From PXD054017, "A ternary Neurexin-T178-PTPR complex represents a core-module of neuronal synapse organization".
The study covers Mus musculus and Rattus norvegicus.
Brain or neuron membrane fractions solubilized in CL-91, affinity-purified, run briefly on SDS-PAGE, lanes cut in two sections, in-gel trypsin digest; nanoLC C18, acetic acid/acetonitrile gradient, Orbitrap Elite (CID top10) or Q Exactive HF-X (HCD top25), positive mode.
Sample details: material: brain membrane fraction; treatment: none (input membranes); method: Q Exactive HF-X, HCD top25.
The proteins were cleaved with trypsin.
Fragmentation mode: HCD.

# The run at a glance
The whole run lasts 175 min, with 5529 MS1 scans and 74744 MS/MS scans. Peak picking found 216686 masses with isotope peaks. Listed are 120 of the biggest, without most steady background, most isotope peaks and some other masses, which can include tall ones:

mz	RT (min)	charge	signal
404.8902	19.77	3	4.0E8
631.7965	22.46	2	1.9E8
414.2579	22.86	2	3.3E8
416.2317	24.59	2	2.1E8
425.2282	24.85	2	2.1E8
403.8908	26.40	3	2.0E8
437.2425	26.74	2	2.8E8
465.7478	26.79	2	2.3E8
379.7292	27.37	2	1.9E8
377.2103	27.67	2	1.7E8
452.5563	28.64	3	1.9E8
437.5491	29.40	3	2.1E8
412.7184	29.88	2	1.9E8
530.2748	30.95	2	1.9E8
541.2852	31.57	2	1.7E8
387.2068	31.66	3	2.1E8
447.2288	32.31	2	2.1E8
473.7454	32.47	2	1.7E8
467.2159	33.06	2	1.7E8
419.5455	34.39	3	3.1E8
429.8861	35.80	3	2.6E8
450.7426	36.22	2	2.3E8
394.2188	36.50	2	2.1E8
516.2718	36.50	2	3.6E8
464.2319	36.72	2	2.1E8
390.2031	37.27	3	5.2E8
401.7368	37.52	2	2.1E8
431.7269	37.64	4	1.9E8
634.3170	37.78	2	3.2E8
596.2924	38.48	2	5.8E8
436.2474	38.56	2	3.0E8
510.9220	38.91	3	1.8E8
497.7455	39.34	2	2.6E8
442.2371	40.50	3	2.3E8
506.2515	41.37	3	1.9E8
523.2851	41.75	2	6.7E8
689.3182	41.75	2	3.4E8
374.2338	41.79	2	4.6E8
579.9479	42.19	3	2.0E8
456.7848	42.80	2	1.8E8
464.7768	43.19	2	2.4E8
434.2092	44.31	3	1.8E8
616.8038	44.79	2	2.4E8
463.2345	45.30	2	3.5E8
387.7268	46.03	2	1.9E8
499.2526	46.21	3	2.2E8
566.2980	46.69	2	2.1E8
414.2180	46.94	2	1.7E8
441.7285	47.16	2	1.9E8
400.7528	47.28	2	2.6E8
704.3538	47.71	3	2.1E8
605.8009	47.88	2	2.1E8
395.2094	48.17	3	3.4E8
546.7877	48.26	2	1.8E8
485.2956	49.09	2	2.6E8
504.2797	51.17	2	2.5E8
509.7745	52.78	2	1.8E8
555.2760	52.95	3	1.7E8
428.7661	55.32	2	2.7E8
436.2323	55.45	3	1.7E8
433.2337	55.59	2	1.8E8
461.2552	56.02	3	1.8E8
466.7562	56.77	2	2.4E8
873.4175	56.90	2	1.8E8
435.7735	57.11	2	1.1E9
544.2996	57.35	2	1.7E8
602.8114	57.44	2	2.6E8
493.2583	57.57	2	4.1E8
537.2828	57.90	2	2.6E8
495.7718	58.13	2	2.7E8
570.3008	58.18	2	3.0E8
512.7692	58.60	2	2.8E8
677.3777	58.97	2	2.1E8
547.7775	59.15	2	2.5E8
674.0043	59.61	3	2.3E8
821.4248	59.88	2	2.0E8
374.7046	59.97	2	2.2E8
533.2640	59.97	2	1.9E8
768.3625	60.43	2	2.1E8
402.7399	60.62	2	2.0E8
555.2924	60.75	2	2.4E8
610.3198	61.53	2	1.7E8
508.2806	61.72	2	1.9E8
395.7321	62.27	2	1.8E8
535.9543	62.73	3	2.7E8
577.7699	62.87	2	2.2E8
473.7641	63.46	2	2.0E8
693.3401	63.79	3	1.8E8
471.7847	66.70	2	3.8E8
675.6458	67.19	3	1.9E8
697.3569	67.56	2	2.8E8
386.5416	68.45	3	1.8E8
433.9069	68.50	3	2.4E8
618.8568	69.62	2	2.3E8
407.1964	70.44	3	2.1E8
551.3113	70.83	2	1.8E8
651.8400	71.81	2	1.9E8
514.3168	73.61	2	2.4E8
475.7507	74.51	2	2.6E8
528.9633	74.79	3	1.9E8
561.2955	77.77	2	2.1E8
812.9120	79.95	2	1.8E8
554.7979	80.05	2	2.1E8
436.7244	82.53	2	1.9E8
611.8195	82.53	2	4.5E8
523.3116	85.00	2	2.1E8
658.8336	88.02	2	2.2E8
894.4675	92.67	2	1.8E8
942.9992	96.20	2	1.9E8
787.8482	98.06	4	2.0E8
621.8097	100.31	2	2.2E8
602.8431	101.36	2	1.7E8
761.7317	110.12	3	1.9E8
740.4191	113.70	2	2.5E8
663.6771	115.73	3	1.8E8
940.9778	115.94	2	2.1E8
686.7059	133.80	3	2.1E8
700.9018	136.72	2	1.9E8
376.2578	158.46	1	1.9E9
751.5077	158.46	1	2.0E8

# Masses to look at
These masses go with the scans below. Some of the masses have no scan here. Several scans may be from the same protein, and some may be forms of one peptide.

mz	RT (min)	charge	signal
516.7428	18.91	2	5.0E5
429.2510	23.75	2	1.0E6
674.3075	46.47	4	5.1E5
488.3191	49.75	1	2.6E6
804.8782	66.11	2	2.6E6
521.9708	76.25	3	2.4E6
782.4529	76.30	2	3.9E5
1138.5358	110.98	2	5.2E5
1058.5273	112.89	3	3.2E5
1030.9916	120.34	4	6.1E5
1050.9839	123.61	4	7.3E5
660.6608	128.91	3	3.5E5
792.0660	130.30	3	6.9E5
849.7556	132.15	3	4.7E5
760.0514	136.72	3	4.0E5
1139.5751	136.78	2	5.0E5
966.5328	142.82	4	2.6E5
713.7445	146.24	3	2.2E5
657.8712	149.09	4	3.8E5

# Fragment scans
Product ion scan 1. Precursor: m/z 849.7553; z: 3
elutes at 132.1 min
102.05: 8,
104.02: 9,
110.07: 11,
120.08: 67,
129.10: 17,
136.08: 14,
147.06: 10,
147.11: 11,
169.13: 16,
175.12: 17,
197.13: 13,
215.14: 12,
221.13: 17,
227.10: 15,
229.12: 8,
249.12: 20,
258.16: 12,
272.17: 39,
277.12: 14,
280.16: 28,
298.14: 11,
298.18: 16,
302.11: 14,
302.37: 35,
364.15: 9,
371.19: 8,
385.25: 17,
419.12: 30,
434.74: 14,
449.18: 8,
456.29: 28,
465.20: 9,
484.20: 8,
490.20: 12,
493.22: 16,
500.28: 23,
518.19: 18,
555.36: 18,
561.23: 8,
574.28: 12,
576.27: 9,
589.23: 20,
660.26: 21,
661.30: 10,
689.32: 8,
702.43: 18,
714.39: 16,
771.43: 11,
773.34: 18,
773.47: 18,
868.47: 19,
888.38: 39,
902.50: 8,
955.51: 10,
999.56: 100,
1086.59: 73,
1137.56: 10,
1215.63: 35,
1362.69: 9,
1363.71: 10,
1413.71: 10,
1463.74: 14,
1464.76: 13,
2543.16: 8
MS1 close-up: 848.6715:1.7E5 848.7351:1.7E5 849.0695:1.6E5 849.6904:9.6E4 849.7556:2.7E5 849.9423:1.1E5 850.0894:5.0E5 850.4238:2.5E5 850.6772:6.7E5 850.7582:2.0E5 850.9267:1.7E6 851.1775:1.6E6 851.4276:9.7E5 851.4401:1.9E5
Likeliest peptide: C[Propionamide]EDVAALDPVTFESPEAFVALPR
Match confidence: moderate
Protein: Neurexin-2 (Nrxn2, E9Q7X7), if the peptide is right
Assignments:
mz,ion
102.05,immonium E
120.08,immonium F
147.06,a1+
169.13,internal-PV-CO
175.12,y1+
197.13,internal-PV
221.13,internal-TF-CO
227.10,internal-PE
229.12,internal-LD
249.12,internal-TF
272.17,y2+
277.12,internal-FE
280.16,internal-PVT-H2O
298.14,internal-PEA
298.18,internal-PVT
364.15,internal-FES
371.19,internal-AALD
385.25,y3+
419.12,b3+
456.29,y4+
465.20,internal-TFES
490.20,a4+
500.28,y9++
518.19,b4+
555.36,y5+
561.23,a5+
574.28,internal-PVTFE
589.23,b5+
660.26,b6+
702.43,y6+
773.34,b7+
773.47,y7+
888.38,b8+
902.50,y8+
999.56,y9+
1086.59,y10+
1215.63,y11+
1362.69,y12+
1363.71,y12+ iso1
1463.74,y13+
1464.76,y13+ iso1

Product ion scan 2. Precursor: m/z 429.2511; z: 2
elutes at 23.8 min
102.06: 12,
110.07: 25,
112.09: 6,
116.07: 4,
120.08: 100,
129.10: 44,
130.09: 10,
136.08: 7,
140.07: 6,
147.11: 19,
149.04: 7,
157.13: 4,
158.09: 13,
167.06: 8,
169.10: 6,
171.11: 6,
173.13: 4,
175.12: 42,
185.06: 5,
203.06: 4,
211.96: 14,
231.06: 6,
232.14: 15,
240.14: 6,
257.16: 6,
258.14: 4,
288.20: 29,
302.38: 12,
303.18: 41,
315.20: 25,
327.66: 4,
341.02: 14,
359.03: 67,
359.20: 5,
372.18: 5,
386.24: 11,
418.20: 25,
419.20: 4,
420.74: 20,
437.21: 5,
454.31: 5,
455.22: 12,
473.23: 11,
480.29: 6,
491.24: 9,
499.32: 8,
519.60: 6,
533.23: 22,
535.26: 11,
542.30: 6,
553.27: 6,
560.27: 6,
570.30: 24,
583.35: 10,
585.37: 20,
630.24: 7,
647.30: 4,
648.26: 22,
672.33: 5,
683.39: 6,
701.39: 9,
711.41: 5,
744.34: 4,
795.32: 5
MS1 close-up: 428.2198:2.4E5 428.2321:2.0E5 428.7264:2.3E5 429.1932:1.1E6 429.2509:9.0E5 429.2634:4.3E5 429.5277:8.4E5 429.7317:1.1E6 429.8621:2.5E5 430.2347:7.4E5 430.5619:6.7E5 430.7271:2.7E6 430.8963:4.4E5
Likeliest peptide: RNVAELR
Match confidence: moderate
Assignments:
mz,ion
102.06,immonium E
112.09,immonium R-NH3
158.09,y1-NH3+
175.12,y1+
288.20,y2+
420.74,parent-NH3++
542.30,a5+
553.27,b5-NH3+
570.30,b5+
701.39,y6+

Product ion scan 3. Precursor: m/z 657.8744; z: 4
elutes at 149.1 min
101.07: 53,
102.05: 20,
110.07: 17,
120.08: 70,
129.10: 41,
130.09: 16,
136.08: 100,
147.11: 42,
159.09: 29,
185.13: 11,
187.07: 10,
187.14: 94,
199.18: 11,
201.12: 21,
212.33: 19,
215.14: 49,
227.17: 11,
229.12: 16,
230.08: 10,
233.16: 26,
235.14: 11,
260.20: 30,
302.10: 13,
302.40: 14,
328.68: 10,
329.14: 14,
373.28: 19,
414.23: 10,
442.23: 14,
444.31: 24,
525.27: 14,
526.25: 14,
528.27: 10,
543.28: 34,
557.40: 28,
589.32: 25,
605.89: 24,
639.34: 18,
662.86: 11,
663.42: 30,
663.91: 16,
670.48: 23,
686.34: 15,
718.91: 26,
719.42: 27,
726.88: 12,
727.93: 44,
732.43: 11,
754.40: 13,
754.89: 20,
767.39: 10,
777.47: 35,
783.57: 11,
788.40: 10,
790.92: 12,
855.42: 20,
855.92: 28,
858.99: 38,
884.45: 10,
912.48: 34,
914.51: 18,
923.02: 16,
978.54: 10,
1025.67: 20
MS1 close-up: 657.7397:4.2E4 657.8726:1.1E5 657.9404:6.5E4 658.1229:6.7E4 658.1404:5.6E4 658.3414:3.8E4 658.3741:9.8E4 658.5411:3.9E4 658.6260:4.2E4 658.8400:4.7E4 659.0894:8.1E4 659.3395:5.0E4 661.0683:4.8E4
Likeliest peptide: TLVDNIQQYVEDGKNQLLLALLK
Match confidence: strong
Protein: Phosphatidylinositol 3,4,5-trisphosphate-dependent Rac exchanger 1 protein (Prex1, Q69ZK0)
Assignments:
mz,ion
101.07,immonium Q
102.05,immonium E
129.10,y1-H2O+
130.09,y1-NH3+
136.08,immonium Y
147.11,y1+
185.13,internal-LA
187.14,y3++
199.18,internal-LL-CO
201.12,internal-VE-CO
215.14,b2+
227.17,internal-LL
229.12,internal-VE
230.08,internal-DN
260.20,y2+
302.10,internal-EDG
329.14,internal-VDN
373.28,y3+
442.23,internal-LVDN
444.31,y4+
525.27,b5-H2O+
526.25,b5-NH3+
543.28,b5+
557.40,y5+
605.89,y11++
639.34,b6-NH3+
663.42,y12++
663.91,y12++ iso1
670.48,y6+
718.91,y13-H2O++
719.42,y13-NH3++
727.93,y13++
767.39,b7-NH3+
777.47,y14++
783.57,y7+
858.99,y15++
912.48,b8+
914.51,y16-NH3++
923.02,y16++
978.54,y17-NH3++
1025.67,y9+

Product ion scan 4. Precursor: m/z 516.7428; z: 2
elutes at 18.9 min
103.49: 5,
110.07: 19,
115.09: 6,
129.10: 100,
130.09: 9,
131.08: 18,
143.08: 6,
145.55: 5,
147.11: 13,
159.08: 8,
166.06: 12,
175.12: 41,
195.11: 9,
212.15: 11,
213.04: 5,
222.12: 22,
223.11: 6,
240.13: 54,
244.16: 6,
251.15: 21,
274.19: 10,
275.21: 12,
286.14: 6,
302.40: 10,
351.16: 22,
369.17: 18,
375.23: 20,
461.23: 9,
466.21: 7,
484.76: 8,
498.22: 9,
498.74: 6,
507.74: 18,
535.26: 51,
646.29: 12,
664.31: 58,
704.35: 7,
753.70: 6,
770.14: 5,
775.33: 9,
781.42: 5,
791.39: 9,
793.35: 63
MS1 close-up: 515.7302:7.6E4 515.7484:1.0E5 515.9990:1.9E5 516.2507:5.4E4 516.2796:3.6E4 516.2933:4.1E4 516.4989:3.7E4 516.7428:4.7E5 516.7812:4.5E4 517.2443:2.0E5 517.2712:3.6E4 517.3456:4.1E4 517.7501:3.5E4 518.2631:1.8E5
Likeliest peptide: [Gln->pyro-Glu]-QKEEC[Carbamidomethyl]TVR
Match confidence: very strong
Protein: Phosphatidylinositol 3,4,5-trisphosphate-dependent Rac exchanger 1 protein (Prex1, Q69ZK0)
Assignments:
mz,ion
175.12,y1+
222.12,b2-H2O+
223.11,b2-NH3+
240.13,b2+
274.19,y2+
351.16,b3-H2O+
369.17,b3+
375.23,y3+
461.23,y7++
498.22,b4+
507.74,parent-H2O++
535.26,y4+
646.29,y5-H2O+
664.31,y5+
775.33,y6-H2O+
793.35,y6+

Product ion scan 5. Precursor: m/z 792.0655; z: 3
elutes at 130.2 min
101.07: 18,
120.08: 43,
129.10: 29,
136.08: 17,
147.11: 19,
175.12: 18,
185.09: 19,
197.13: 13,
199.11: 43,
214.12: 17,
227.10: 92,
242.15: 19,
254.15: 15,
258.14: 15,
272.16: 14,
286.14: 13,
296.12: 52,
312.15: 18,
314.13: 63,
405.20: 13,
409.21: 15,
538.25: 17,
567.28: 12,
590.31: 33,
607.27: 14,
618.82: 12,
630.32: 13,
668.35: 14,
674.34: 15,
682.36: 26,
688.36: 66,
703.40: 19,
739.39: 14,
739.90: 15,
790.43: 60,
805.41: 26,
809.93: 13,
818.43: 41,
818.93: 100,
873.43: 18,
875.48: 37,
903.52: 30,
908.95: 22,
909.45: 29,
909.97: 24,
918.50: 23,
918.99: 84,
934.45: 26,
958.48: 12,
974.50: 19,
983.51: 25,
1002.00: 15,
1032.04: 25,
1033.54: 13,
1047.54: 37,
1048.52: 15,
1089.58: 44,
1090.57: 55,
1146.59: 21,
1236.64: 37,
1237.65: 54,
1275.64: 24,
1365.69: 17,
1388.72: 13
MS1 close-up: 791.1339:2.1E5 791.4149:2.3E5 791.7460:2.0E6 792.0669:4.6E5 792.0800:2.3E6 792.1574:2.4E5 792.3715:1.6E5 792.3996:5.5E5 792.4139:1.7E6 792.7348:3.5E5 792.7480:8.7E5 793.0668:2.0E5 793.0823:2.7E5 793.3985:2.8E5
Likeliest peptide: VNGTSVANDGALEVLEHFQAFR
Match confidence: very strong
Protein: Phosphatidylinositol 3,4,5-trisphosphate-dependent Rac exchanger 1 protein (Prex1, Q69ZK0)
Assignments:
mz,ion
101.07,immonium Q
120.08,immonium F
175.12,y1+
214.12,b2+
668.35,y5+
805.41,y6+
873.43,y15++
908.95,y16++
909.45,y16++ iso1
909.97,y16++ iso2
934.45,y7+
958.48,y17++
1002.00,y18++
1047.54,y8+
1048.52,y8+ iso1
1146.59,y9+
1275.64,y10+
1388.72,y11+

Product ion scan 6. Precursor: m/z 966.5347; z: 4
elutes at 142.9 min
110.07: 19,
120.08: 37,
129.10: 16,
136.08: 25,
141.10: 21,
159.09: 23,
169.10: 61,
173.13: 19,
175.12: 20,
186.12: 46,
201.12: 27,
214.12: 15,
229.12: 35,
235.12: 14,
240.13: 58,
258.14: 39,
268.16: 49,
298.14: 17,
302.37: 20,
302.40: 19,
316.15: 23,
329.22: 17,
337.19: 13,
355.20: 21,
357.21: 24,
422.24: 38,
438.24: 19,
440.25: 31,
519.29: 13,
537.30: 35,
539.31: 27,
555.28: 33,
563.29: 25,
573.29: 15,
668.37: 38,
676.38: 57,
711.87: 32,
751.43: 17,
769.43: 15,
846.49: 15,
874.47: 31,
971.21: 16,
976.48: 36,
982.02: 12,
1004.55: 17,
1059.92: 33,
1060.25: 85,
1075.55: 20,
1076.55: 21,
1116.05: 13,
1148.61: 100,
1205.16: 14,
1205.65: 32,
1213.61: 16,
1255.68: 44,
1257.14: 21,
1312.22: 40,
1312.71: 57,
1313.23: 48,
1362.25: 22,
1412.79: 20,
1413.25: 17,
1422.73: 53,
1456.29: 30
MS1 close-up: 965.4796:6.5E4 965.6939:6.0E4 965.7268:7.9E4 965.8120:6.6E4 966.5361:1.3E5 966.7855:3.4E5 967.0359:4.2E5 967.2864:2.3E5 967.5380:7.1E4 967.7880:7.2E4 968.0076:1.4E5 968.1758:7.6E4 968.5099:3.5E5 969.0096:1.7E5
Likeliest peptide: ASVVESIPAVSTVITLPHVIAENIPLHVNADLPSFGR
Match confidence: strong
Protein: Trafficking protein particle complex subunit 11 (Trappc11, B2RXC1)
Assignments:
mz,ion
110.07,immonium H
120.08,immonium F
175.12,y1+
240.13,b3-H2O+
258.14,b3+
268.16,internal-PAV
298.14,internal-VES-H2O
316.15,internal-VES
329.22,a4+
355.20,internal-PAVS
357.21,b4+
555.28,b6-H2O+
563.29,y5+
573.29,b6+
676.38,y6+
711.87,y13++
976.48,y9+
982.02,y18++
1059.92,y30+++
1060.25,y30+++ iso1
1075.55,y10+
1076.55,y10+ iso1
1148.61,y21++
1205.16,y22++
1205.65,y22++ iso1
1255.68,y23++
1312.22,y24++
1312.71,y24++ iso1
1313.23,y24++ iso2
1422.73,y13+

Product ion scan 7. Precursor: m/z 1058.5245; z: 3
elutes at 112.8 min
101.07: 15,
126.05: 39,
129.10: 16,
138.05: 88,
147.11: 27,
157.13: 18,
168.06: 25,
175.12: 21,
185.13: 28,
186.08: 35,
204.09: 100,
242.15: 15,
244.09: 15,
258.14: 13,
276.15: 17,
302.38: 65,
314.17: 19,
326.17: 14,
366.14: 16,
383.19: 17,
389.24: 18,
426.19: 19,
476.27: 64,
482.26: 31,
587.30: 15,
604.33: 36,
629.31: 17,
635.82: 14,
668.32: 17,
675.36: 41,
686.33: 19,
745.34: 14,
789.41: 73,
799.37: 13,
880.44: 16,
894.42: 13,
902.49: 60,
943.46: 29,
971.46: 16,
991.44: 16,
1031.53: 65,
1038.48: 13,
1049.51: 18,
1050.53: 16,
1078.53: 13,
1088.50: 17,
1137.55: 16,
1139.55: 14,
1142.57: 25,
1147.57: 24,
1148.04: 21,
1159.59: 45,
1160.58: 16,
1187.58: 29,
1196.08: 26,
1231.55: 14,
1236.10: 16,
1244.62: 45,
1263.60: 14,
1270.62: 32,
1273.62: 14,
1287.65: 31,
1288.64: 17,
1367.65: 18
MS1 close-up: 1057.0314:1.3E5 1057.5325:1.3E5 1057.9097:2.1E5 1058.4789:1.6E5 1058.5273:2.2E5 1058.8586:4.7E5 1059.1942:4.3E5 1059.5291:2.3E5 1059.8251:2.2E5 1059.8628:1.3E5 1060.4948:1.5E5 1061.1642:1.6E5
Likeliest peptide: ALESVEGPPPPGNQAAEELQQEINAQSLEK
Match confidence: very strong
Protein: Phosphatidylinositol 3,4,5-trisphosphate-dependent Rac exchanger 1 protein (Prex1, Q69ZK0)
Assignments:
mz,ion
101.07,immonium Q
129.10,y1-H2O+
147.11,y1+
157.13,a2+
185.13,b2+
242.15,internal-LQ
258.14,y2-H2O+
276.15,y2+
314.17,b3+
383.19,b4-H2O+
389.24,y3+
476.27,y4+
482.26,b5-H2O+
587.30,y5-NH3+
604.33,y5+
629.31,b6+
635.82,y11-NH3++
668.32,b7-H2O+
675.36,y6+
686.33,b7+
789.41,y7+
880.44,b9+
902.49,y8+
1031.53,y9+
1142.57,y10-NH3+
1147.57,y21++
1159.59,y10+
1160.58,y10+ iso1
1187.58,y22-NH3++
1196.08,y22++
1236.10,y23-NH3++
1244.62,y23++
1270.62,y11-NH3+
1287.65,y11+
1288.64,y11+ iso1

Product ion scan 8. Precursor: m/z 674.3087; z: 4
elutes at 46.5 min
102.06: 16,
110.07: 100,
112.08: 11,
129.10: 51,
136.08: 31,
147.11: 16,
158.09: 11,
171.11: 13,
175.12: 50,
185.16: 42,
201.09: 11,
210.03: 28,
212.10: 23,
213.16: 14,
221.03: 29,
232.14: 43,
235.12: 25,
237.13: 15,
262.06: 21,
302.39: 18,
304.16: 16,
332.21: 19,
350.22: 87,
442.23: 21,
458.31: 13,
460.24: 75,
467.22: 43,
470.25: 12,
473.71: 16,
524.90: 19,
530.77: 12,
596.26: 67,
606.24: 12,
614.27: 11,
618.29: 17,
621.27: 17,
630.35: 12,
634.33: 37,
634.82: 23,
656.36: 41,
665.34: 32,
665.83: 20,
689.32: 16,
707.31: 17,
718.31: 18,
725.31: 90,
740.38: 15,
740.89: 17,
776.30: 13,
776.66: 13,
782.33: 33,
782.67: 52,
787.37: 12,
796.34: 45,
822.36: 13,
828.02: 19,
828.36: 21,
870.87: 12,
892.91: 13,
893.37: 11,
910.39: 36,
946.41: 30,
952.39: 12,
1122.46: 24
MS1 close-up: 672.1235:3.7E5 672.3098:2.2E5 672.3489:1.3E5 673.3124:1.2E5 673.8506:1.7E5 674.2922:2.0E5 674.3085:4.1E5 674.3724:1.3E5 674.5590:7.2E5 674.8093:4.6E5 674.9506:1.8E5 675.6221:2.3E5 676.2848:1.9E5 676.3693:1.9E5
Likeliest peptide: LVHPTDKYSNKD[Methyl]C[Carbamidomethyl]PDNAEEYER
Match confidence: weak
Could also be: LVHPTDKYSNK[Methyl]DC[Carbamidomethyl]PDNAEEYER (very weak); LVHPTDKYSNKDC[Carbamidomethyl]PD[Methyl]NAEEYER (very weak)
Protein: Cytoplasmic FMR1-interacting protein 1 (Cyfip1, Q7TMB8), if the peptide is right
Assignments under the best match:
mz,ion
102.06,immonium E
110.07,immonium H
136.08,immonium Y
158.09,y1-NH3+
175.12,y1+
185.16,a2+
201.09,internal-AE
213.16,b2+
235.12,internal-HP
237.13,internal-VH
304.16,y2+
332.21,b3-H2O+
350.22,b3+
442.23,internal-PTDK
467.22,y3+
596.26,y4+
621.27,y20++++
707.31,y5-H2O+
725.31,y5+
782.33,y19+++
782.67,y19+++ iso1
796.34,y6+
828.02,y20+++
828.36,y20+++ iso1
870.87,y14++
892.91,b15++
893.37,y7-NH3+
910.39,y7+
952.39,y15++
1122.46,y9+

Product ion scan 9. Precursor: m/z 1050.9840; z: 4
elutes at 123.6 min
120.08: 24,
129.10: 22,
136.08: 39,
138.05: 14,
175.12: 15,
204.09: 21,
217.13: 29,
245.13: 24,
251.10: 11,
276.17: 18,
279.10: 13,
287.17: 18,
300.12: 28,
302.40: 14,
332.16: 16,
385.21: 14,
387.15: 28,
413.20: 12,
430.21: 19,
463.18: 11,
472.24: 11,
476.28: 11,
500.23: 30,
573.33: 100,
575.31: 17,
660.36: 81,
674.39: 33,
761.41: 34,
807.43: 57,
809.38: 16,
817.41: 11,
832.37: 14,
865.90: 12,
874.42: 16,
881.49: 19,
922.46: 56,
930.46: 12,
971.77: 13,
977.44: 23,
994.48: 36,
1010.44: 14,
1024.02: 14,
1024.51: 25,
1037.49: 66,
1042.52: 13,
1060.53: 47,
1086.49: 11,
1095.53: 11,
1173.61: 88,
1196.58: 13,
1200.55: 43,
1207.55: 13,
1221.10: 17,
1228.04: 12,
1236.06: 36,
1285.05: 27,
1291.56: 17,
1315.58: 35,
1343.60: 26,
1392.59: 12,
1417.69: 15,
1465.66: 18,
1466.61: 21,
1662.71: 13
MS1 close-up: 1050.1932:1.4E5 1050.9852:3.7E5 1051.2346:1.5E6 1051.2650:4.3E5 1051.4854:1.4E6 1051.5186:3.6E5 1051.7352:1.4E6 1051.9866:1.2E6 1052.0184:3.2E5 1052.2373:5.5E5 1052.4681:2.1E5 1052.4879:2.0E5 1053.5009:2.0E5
Likeliest peptide: VKEFGISPSDIPFSQGGGSRPDLS[Phospho]PSYDYDDFSPSITR
Match confidence: strong
Could also be: VKEFGISPSDIPFSQGGGS[Phospho]RPDLSPSYDYDDFSPSITR (very weak)
Protein: Isoform 1 of Kinesin-like protein KIF2A (Kif2a, P28740-1)
Assignments under the best match:
mz,ion
120.08,immonium F
136.08,immonium Y
175.12,y1+
217.13,internal-PF-CO
245.13,internal-PF
251.10,internal-SY
276.17,y2+
279.10,internal-YD
287.17,y5++
300.12,internal-PSD
332.16,internal-PFS
385.21,internal-ISPS
387.15,internal-SPSD
413.20,internal-PSDI
463.18,internal-PSYD
476.28,y4+
573.33,y5+
660.36,y6+
674.39,b6+
761.41,b7+
807.43,y7+
922.46,y8+
1024.02,b20++
1024.51,b20++ iso1
1037.49,y9+
1042.52,b10-H2O+
1060.53,b10+
1173.61,b11+
1200.55,y10+
1207.55,y22-H3PO4++
1221.10,b24-H3PO4++
1228.04,y21++
1236.06,y23-H3PO4++
1285.05,y23++
1315.58,y11+
1343.60,y25-H3PO4++
1392.59,y25++
1465.66,y27-H3PO4++
1662.71,y14+

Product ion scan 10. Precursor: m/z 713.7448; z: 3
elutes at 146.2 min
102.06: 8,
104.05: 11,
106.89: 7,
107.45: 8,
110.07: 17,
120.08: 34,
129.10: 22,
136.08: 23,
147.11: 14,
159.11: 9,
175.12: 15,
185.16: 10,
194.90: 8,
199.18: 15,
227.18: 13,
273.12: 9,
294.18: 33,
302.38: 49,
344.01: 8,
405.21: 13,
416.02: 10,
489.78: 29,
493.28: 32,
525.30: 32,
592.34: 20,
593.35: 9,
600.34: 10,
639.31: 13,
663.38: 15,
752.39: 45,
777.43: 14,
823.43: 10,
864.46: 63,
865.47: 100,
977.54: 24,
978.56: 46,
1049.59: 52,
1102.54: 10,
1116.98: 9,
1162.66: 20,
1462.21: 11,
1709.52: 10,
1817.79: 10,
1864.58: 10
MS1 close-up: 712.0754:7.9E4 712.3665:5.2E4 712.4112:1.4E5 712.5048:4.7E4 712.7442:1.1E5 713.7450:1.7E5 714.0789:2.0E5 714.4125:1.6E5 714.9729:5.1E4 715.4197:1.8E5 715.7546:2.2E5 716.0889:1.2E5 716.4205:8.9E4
Likeliest peptide: SVVHSEIIIALLSNAVAQFK
Match confidence: very strong
Protein: Trafficking protein particle complex subunit 11 (Trappc11, B2RXC1)
Assignments:
mz,ion
102.06,immonium E
110.07,immonium H
120.08,immonium F
129.10,y1-H2O+
147.11,y1+
159.11,a2+
199.18,internal-II-CO
227.18,internal-II
273.12,internal-SNA
294.18,y2+
489.78,b9++
493.28,y4+
525.30,b10++
592.34,y5+
593.35,y5+ iso1
639.31,b6+
663.38,y6+
752.39,b7+
777.43,y7+
864.46,y8+
865.47,b8+
977.54,y9+
978.56,b9+
1049.59,b10+

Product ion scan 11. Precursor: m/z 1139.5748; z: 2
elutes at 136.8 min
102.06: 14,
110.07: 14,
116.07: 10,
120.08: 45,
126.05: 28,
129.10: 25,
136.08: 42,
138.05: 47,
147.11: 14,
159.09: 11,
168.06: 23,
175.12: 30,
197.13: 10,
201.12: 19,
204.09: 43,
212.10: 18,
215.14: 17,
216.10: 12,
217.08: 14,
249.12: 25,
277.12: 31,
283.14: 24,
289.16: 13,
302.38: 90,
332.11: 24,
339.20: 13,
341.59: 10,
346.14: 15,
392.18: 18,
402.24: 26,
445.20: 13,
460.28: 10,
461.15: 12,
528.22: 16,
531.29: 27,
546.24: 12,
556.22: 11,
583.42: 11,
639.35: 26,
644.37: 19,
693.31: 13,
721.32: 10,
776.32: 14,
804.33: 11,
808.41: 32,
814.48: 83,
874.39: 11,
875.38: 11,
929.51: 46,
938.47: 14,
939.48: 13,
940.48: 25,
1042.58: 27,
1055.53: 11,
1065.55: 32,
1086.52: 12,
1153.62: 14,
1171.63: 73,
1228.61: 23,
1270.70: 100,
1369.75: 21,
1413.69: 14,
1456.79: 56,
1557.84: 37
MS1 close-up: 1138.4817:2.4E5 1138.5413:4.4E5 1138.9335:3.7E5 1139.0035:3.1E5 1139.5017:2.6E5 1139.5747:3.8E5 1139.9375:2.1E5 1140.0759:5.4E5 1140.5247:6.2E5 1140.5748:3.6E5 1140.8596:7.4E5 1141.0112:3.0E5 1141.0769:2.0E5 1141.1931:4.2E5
Likeliest peptide: FESEDLTSVVELDGLLEINR
Match confidence: very strong
Protein: Cytoplasmic FMR1-interacting protein 1 (Cyfip1, Q7TMB8)
Assignments:
mz,ion
102.06,immonium E
120.08,immonium F
175.12,y1+
197.13,internal-LT-H2O
215.14,internal-LT
217.08,internal-ES
249.12,a2+
277.12,b2+
289.16,y2+
332.11,internal-SED
346.14,b3-H2O+
402.24,y3+
461.15,internal-ESED
531.29,y4+
644.37,y5+
804.33,b7-H2O+
814.48,y7+
929.51,y8+
1042.58,y9+
1153.62,y10-H2O+
1171.63,y10+
1270.70,y11+
1369.75,y12+
1456.79,y13+
1557.84,y14+

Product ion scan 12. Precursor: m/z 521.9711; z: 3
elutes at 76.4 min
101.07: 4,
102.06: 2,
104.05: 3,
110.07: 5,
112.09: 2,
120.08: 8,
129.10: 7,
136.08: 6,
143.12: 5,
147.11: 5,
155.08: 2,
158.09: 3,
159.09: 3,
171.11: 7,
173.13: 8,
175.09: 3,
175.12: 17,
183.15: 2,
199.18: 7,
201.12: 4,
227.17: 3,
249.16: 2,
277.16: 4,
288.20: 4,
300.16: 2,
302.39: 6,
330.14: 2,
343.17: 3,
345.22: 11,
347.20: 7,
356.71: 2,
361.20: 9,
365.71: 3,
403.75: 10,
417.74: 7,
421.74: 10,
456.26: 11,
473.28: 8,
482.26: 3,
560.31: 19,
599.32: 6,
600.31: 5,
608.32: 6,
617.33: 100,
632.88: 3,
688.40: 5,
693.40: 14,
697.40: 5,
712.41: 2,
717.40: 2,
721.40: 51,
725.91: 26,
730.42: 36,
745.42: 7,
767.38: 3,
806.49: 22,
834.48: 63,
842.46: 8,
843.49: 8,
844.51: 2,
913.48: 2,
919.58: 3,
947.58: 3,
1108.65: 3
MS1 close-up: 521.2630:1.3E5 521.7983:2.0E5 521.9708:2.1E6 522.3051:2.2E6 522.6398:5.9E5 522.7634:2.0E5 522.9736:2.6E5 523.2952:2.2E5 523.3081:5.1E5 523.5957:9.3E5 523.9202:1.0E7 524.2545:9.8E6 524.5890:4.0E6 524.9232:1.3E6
Likeliest peptide: LGERPPALLGSQGLR
Match confidence: very strong
Protein: Neurexin-2 (Nrxn2, E9Q7X7)
Assignments:
mz,ion
101.07,immonium Q
102.06,immonium E
112.09,immonium R-NH3
143.12,a2+
158.09,y1-NH3+
171.11,b2+
175.12,y1+
199.18,internal-LL-CO
227.17,internal-LL
277.16,b5++
288.20,y2+
330.14,internal-GSQG
343.17,internal-GER
345.22,y3+
356.71,y7-H2O++
361.20,b7++
365.71,y7++
417.74,b8++
456.26,b4+
473.28,y4+
560.31,y5+
599.32,y6-H2O+
600.31,y6-NH3+
617.33,y6+
632.88,y12++
688.40,y13-H2O++
693.40,a7+
697.40,y13++
712.41,y7-H2O+
717.40,y14-NH3++
721.40,b7+
725.91,y14++
730.42,y7+
806.49,a8+
834.48,b8+
919.58,a9+
947.58,b9+
1108.65,y11+

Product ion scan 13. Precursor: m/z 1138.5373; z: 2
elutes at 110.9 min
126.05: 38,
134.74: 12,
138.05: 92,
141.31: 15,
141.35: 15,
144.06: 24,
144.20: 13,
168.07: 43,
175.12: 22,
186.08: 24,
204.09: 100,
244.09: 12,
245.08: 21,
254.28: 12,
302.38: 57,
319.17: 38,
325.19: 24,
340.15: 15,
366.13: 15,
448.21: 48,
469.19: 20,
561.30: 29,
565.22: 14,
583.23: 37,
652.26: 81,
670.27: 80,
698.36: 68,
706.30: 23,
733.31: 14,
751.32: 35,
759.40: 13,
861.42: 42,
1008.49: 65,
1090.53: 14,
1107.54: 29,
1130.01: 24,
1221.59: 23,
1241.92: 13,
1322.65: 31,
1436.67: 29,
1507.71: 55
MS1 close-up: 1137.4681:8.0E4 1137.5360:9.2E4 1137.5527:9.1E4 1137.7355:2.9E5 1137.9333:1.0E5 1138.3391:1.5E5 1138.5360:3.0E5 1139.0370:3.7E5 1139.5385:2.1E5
Likeliest peptide: [Gln->pyro-Glu]-QLDENSVANTNVFYHIEGSR
Match confidence: very strong
Protein: Phosphatidylinositol 3,4,5-trisphosphate-dependent Rac exchanger 1 protein (Prex1, Q69ZK0)
Assignments:
mz,ion
175.12,y1+
244.09,internal-EN
245.08,internal-DE
319.17,y3+
340.15,b3+
448.21,y4+
469.19,b4+
561.30,y5+
565.22,b5-H2O+
583.23,b5+
652.26,b6-H2O+
670.27,b6+
698.36,y6+
751.32,b7-H2O+
861.42,y7+
1008.49,y8+
1090.53,y9-NH3+
1107.54,y9+
1130.01,parent-NH3++
1221.59,y10+
1322.65,y11+
1436.67,y12+
1507.71,y13+

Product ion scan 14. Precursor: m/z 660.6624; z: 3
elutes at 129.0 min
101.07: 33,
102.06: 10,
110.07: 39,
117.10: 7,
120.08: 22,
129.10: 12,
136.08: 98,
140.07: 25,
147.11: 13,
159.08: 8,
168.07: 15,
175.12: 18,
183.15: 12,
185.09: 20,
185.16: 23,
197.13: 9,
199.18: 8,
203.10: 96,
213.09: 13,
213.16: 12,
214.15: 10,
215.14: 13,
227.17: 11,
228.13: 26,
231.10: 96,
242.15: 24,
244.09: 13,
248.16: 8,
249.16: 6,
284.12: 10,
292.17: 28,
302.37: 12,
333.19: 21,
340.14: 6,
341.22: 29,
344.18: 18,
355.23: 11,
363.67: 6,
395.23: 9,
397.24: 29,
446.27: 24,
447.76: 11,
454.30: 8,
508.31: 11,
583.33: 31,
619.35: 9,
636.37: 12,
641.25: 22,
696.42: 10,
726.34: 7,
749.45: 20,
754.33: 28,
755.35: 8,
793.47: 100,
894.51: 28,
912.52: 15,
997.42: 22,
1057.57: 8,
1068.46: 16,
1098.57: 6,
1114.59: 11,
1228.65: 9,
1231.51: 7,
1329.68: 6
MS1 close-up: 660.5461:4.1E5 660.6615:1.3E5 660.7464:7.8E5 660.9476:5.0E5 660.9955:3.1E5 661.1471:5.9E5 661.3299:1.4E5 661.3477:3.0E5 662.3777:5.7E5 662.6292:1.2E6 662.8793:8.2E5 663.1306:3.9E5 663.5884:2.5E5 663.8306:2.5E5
Likeliest peptide: [Gln->pyro-Glu]-QEDREIQDAYLQLFTK
Match confidence: very strong
Protein: Phosphatidylinositol 3,4,5-trisphosphate-dependent Rac exchanger 1 protein (Prex1, Q69ZK0)
Assignments:
mz,ion
101.07,immonium Q
102.06,immonium E
120.08,immonium F
129.10,y1-H2O+
136.08,immonium Y
147.11,y1+
213.09,a2+
248.16,y2+
355.23,internal-LQL
395.23,y3+
447.76,y7-H2O++
508.31,y4+
619.35,y5-NH3+
636.37,y5+
641.25,b5+
726.34,a6+
749.45,y6+
754.33,b6+
894.51,y7-H2O+
912.52,y7+
997.42,b8+
1068.46,b9+
1098.57,y9+
1231.51,b10+

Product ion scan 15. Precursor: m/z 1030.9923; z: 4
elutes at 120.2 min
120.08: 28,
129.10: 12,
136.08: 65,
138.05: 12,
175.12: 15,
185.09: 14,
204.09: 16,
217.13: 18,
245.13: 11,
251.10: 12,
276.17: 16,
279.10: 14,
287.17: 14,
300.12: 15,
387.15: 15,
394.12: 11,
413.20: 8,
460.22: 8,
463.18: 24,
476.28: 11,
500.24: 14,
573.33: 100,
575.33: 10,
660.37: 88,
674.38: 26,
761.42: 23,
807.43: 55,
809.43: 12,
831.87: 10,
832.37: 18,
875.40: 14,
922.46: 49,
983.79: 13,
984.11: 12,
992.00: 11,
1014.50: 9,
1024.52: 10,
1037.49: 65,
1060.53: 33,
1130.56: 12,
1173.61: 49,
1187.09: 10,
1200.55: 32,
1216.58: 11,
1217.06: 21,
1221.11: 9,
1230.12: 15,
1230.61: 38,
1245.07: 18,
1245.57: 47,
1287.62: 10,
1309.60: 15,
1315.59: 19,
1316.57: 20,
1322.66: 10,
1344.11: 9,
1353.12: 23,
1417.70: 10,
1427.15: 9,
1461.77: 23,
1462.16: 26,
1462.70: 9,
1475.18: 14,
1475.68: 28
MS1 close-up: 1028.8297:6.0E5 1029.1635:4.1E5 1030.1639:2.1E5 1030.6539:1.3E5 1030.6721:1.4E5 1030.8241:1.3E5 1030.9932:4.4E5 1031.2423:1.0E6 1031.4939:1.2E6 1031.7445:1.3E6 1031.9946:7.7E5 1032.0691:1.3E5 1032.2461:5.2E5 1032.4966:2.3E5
Compared with scan 9, this peptide measures about 79.97 Da lighter. Shared peaks include scan 9's y4+, y5+, y5++, y6+, y7+, y8+, y9+ and y10+. Shifted by that mass, divided by the ion's charge: that scan's y23++ to 1245.07.
Likeliest peptide: VKEFGISPSDIPFSQGGGSRPDLSPSYDYDDFSPSITR
Match confidence: very strong
Protein: Isoform 1 of Kinesin-like protein KIF2A (Kif2a, P28740-1)
Assignments:
mz,ion
120.08,immonium F
136.08,immonium Y
175.12,y1+
185.09,internal-SP
217.13,internal-PF-CO
245.13,internal-PF
251.10,internal-SY
276.17,y2+
279.10,internal-YD
287.17,y5++
300.12,internal-PSD
387.15,internal-SPSD
394.12,internal-DYD
413.20,internal-PSDI
460.22,internal-PFSQ
463.18,internal-PSYD
476.28,y4+
573.33,y5+
660.37,y6+
674.38,b6+
761.42,b7+
807.43,y7+
831.87,y14++
832.37,y14++ iso1
922.46,y8+
1037.49,y9+
1060.53,b10+
1173.61,b11+
1200.55,y10+
1221.11,b24-H2O++
1230.12,b24++
1230.61,b24++ iso1
1245.07,y23++
1245.57,y23++ iso1

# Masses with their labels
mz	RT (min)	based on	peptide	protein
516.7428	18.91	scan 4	[Gln->pyro-Glu]-QKEEC[Carbamidomethyl]TVR	Prex1
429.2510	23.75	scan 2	RNVAELR (uncertain)	-
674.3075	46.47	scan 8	LVHPTDKYSNKD[Methyl]C[Carbamidomethyl]PDNAEEYER (only a guess)	Cyfip1, if the peptide is right
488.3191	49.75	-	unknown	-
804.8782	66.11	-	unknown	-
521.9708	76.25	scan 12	LGERPPALLGSQGLR	Nrxn2
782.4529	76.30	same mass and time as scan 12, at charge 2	LGERPPALLGSQGLR	Nrxn2
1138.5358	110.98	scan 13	[Gln->pyro-Glu]-QLDENSVANTNVFYHIEGSR	Prex1
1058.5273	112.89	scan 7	ALESVEGPPPPGNQAAEELQQEINAQSLEK	Prex1
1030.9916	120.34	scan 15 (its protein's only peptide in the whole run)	VKEFGISPSDIPFSQGGGSRPDLSPSYDYDDFSPSITR	Kif2a (rests on one peptide)
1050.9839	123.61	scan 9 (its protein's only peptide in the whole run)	VKEFGISPSDIPFSQGGGSRPDLS[Phospho]PSYDYDDFSPSITR (site uncertain)	Kif2a (rests on one peptide)
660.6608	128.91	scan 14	[Gln->pyro-Glu]-QEDREIQDAYLQLFTK	Prex1
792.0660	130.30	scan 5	VNGTSVANDGALEVLEHFQAFR	Prex1
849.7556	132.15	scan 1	C[Propionamide]EDVAALDPVTFESPEAFVALPR (uncertain)	Nrxn2, if the peptide is right
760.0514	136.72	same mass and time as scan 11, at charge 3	FESEDLTSVVELDGLLEINR	Cyfip1
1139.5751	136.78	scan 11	FESEDLTSVVELDGLLEINR	Cyfip1
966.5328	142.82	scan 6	ASVVESIPAVSTVITLPHVIAENIPLHVNADLPSFGR	Trappc11
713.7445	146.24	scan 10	SVVHSEIIIALLSNAVAQFK	Trappc11
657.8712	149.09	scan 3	TLVDNIQQYVEDGKNQLLLALLK	Prex1

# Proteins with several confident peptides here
- Scans 3, 4, 5, 7, 13 and 14: 6 peptides of Phosphatidylinositol 3,4,5-trisphosphate-dependent Rac exchanger 1 protein (Prex1, Q69ZK0). These scans cover residues 749-770, 1059-1074, 1253-1260, 1282-1304, 1406-1425 and 1462-1491 of its 1650 residues.
- Scans 6 and 10: 2 peptides of Trafficking protein particle complex subunit 11 (Trappc11, B2RXC1). These scans cover residues 425-444 and 989-1025 of its 1133 residues.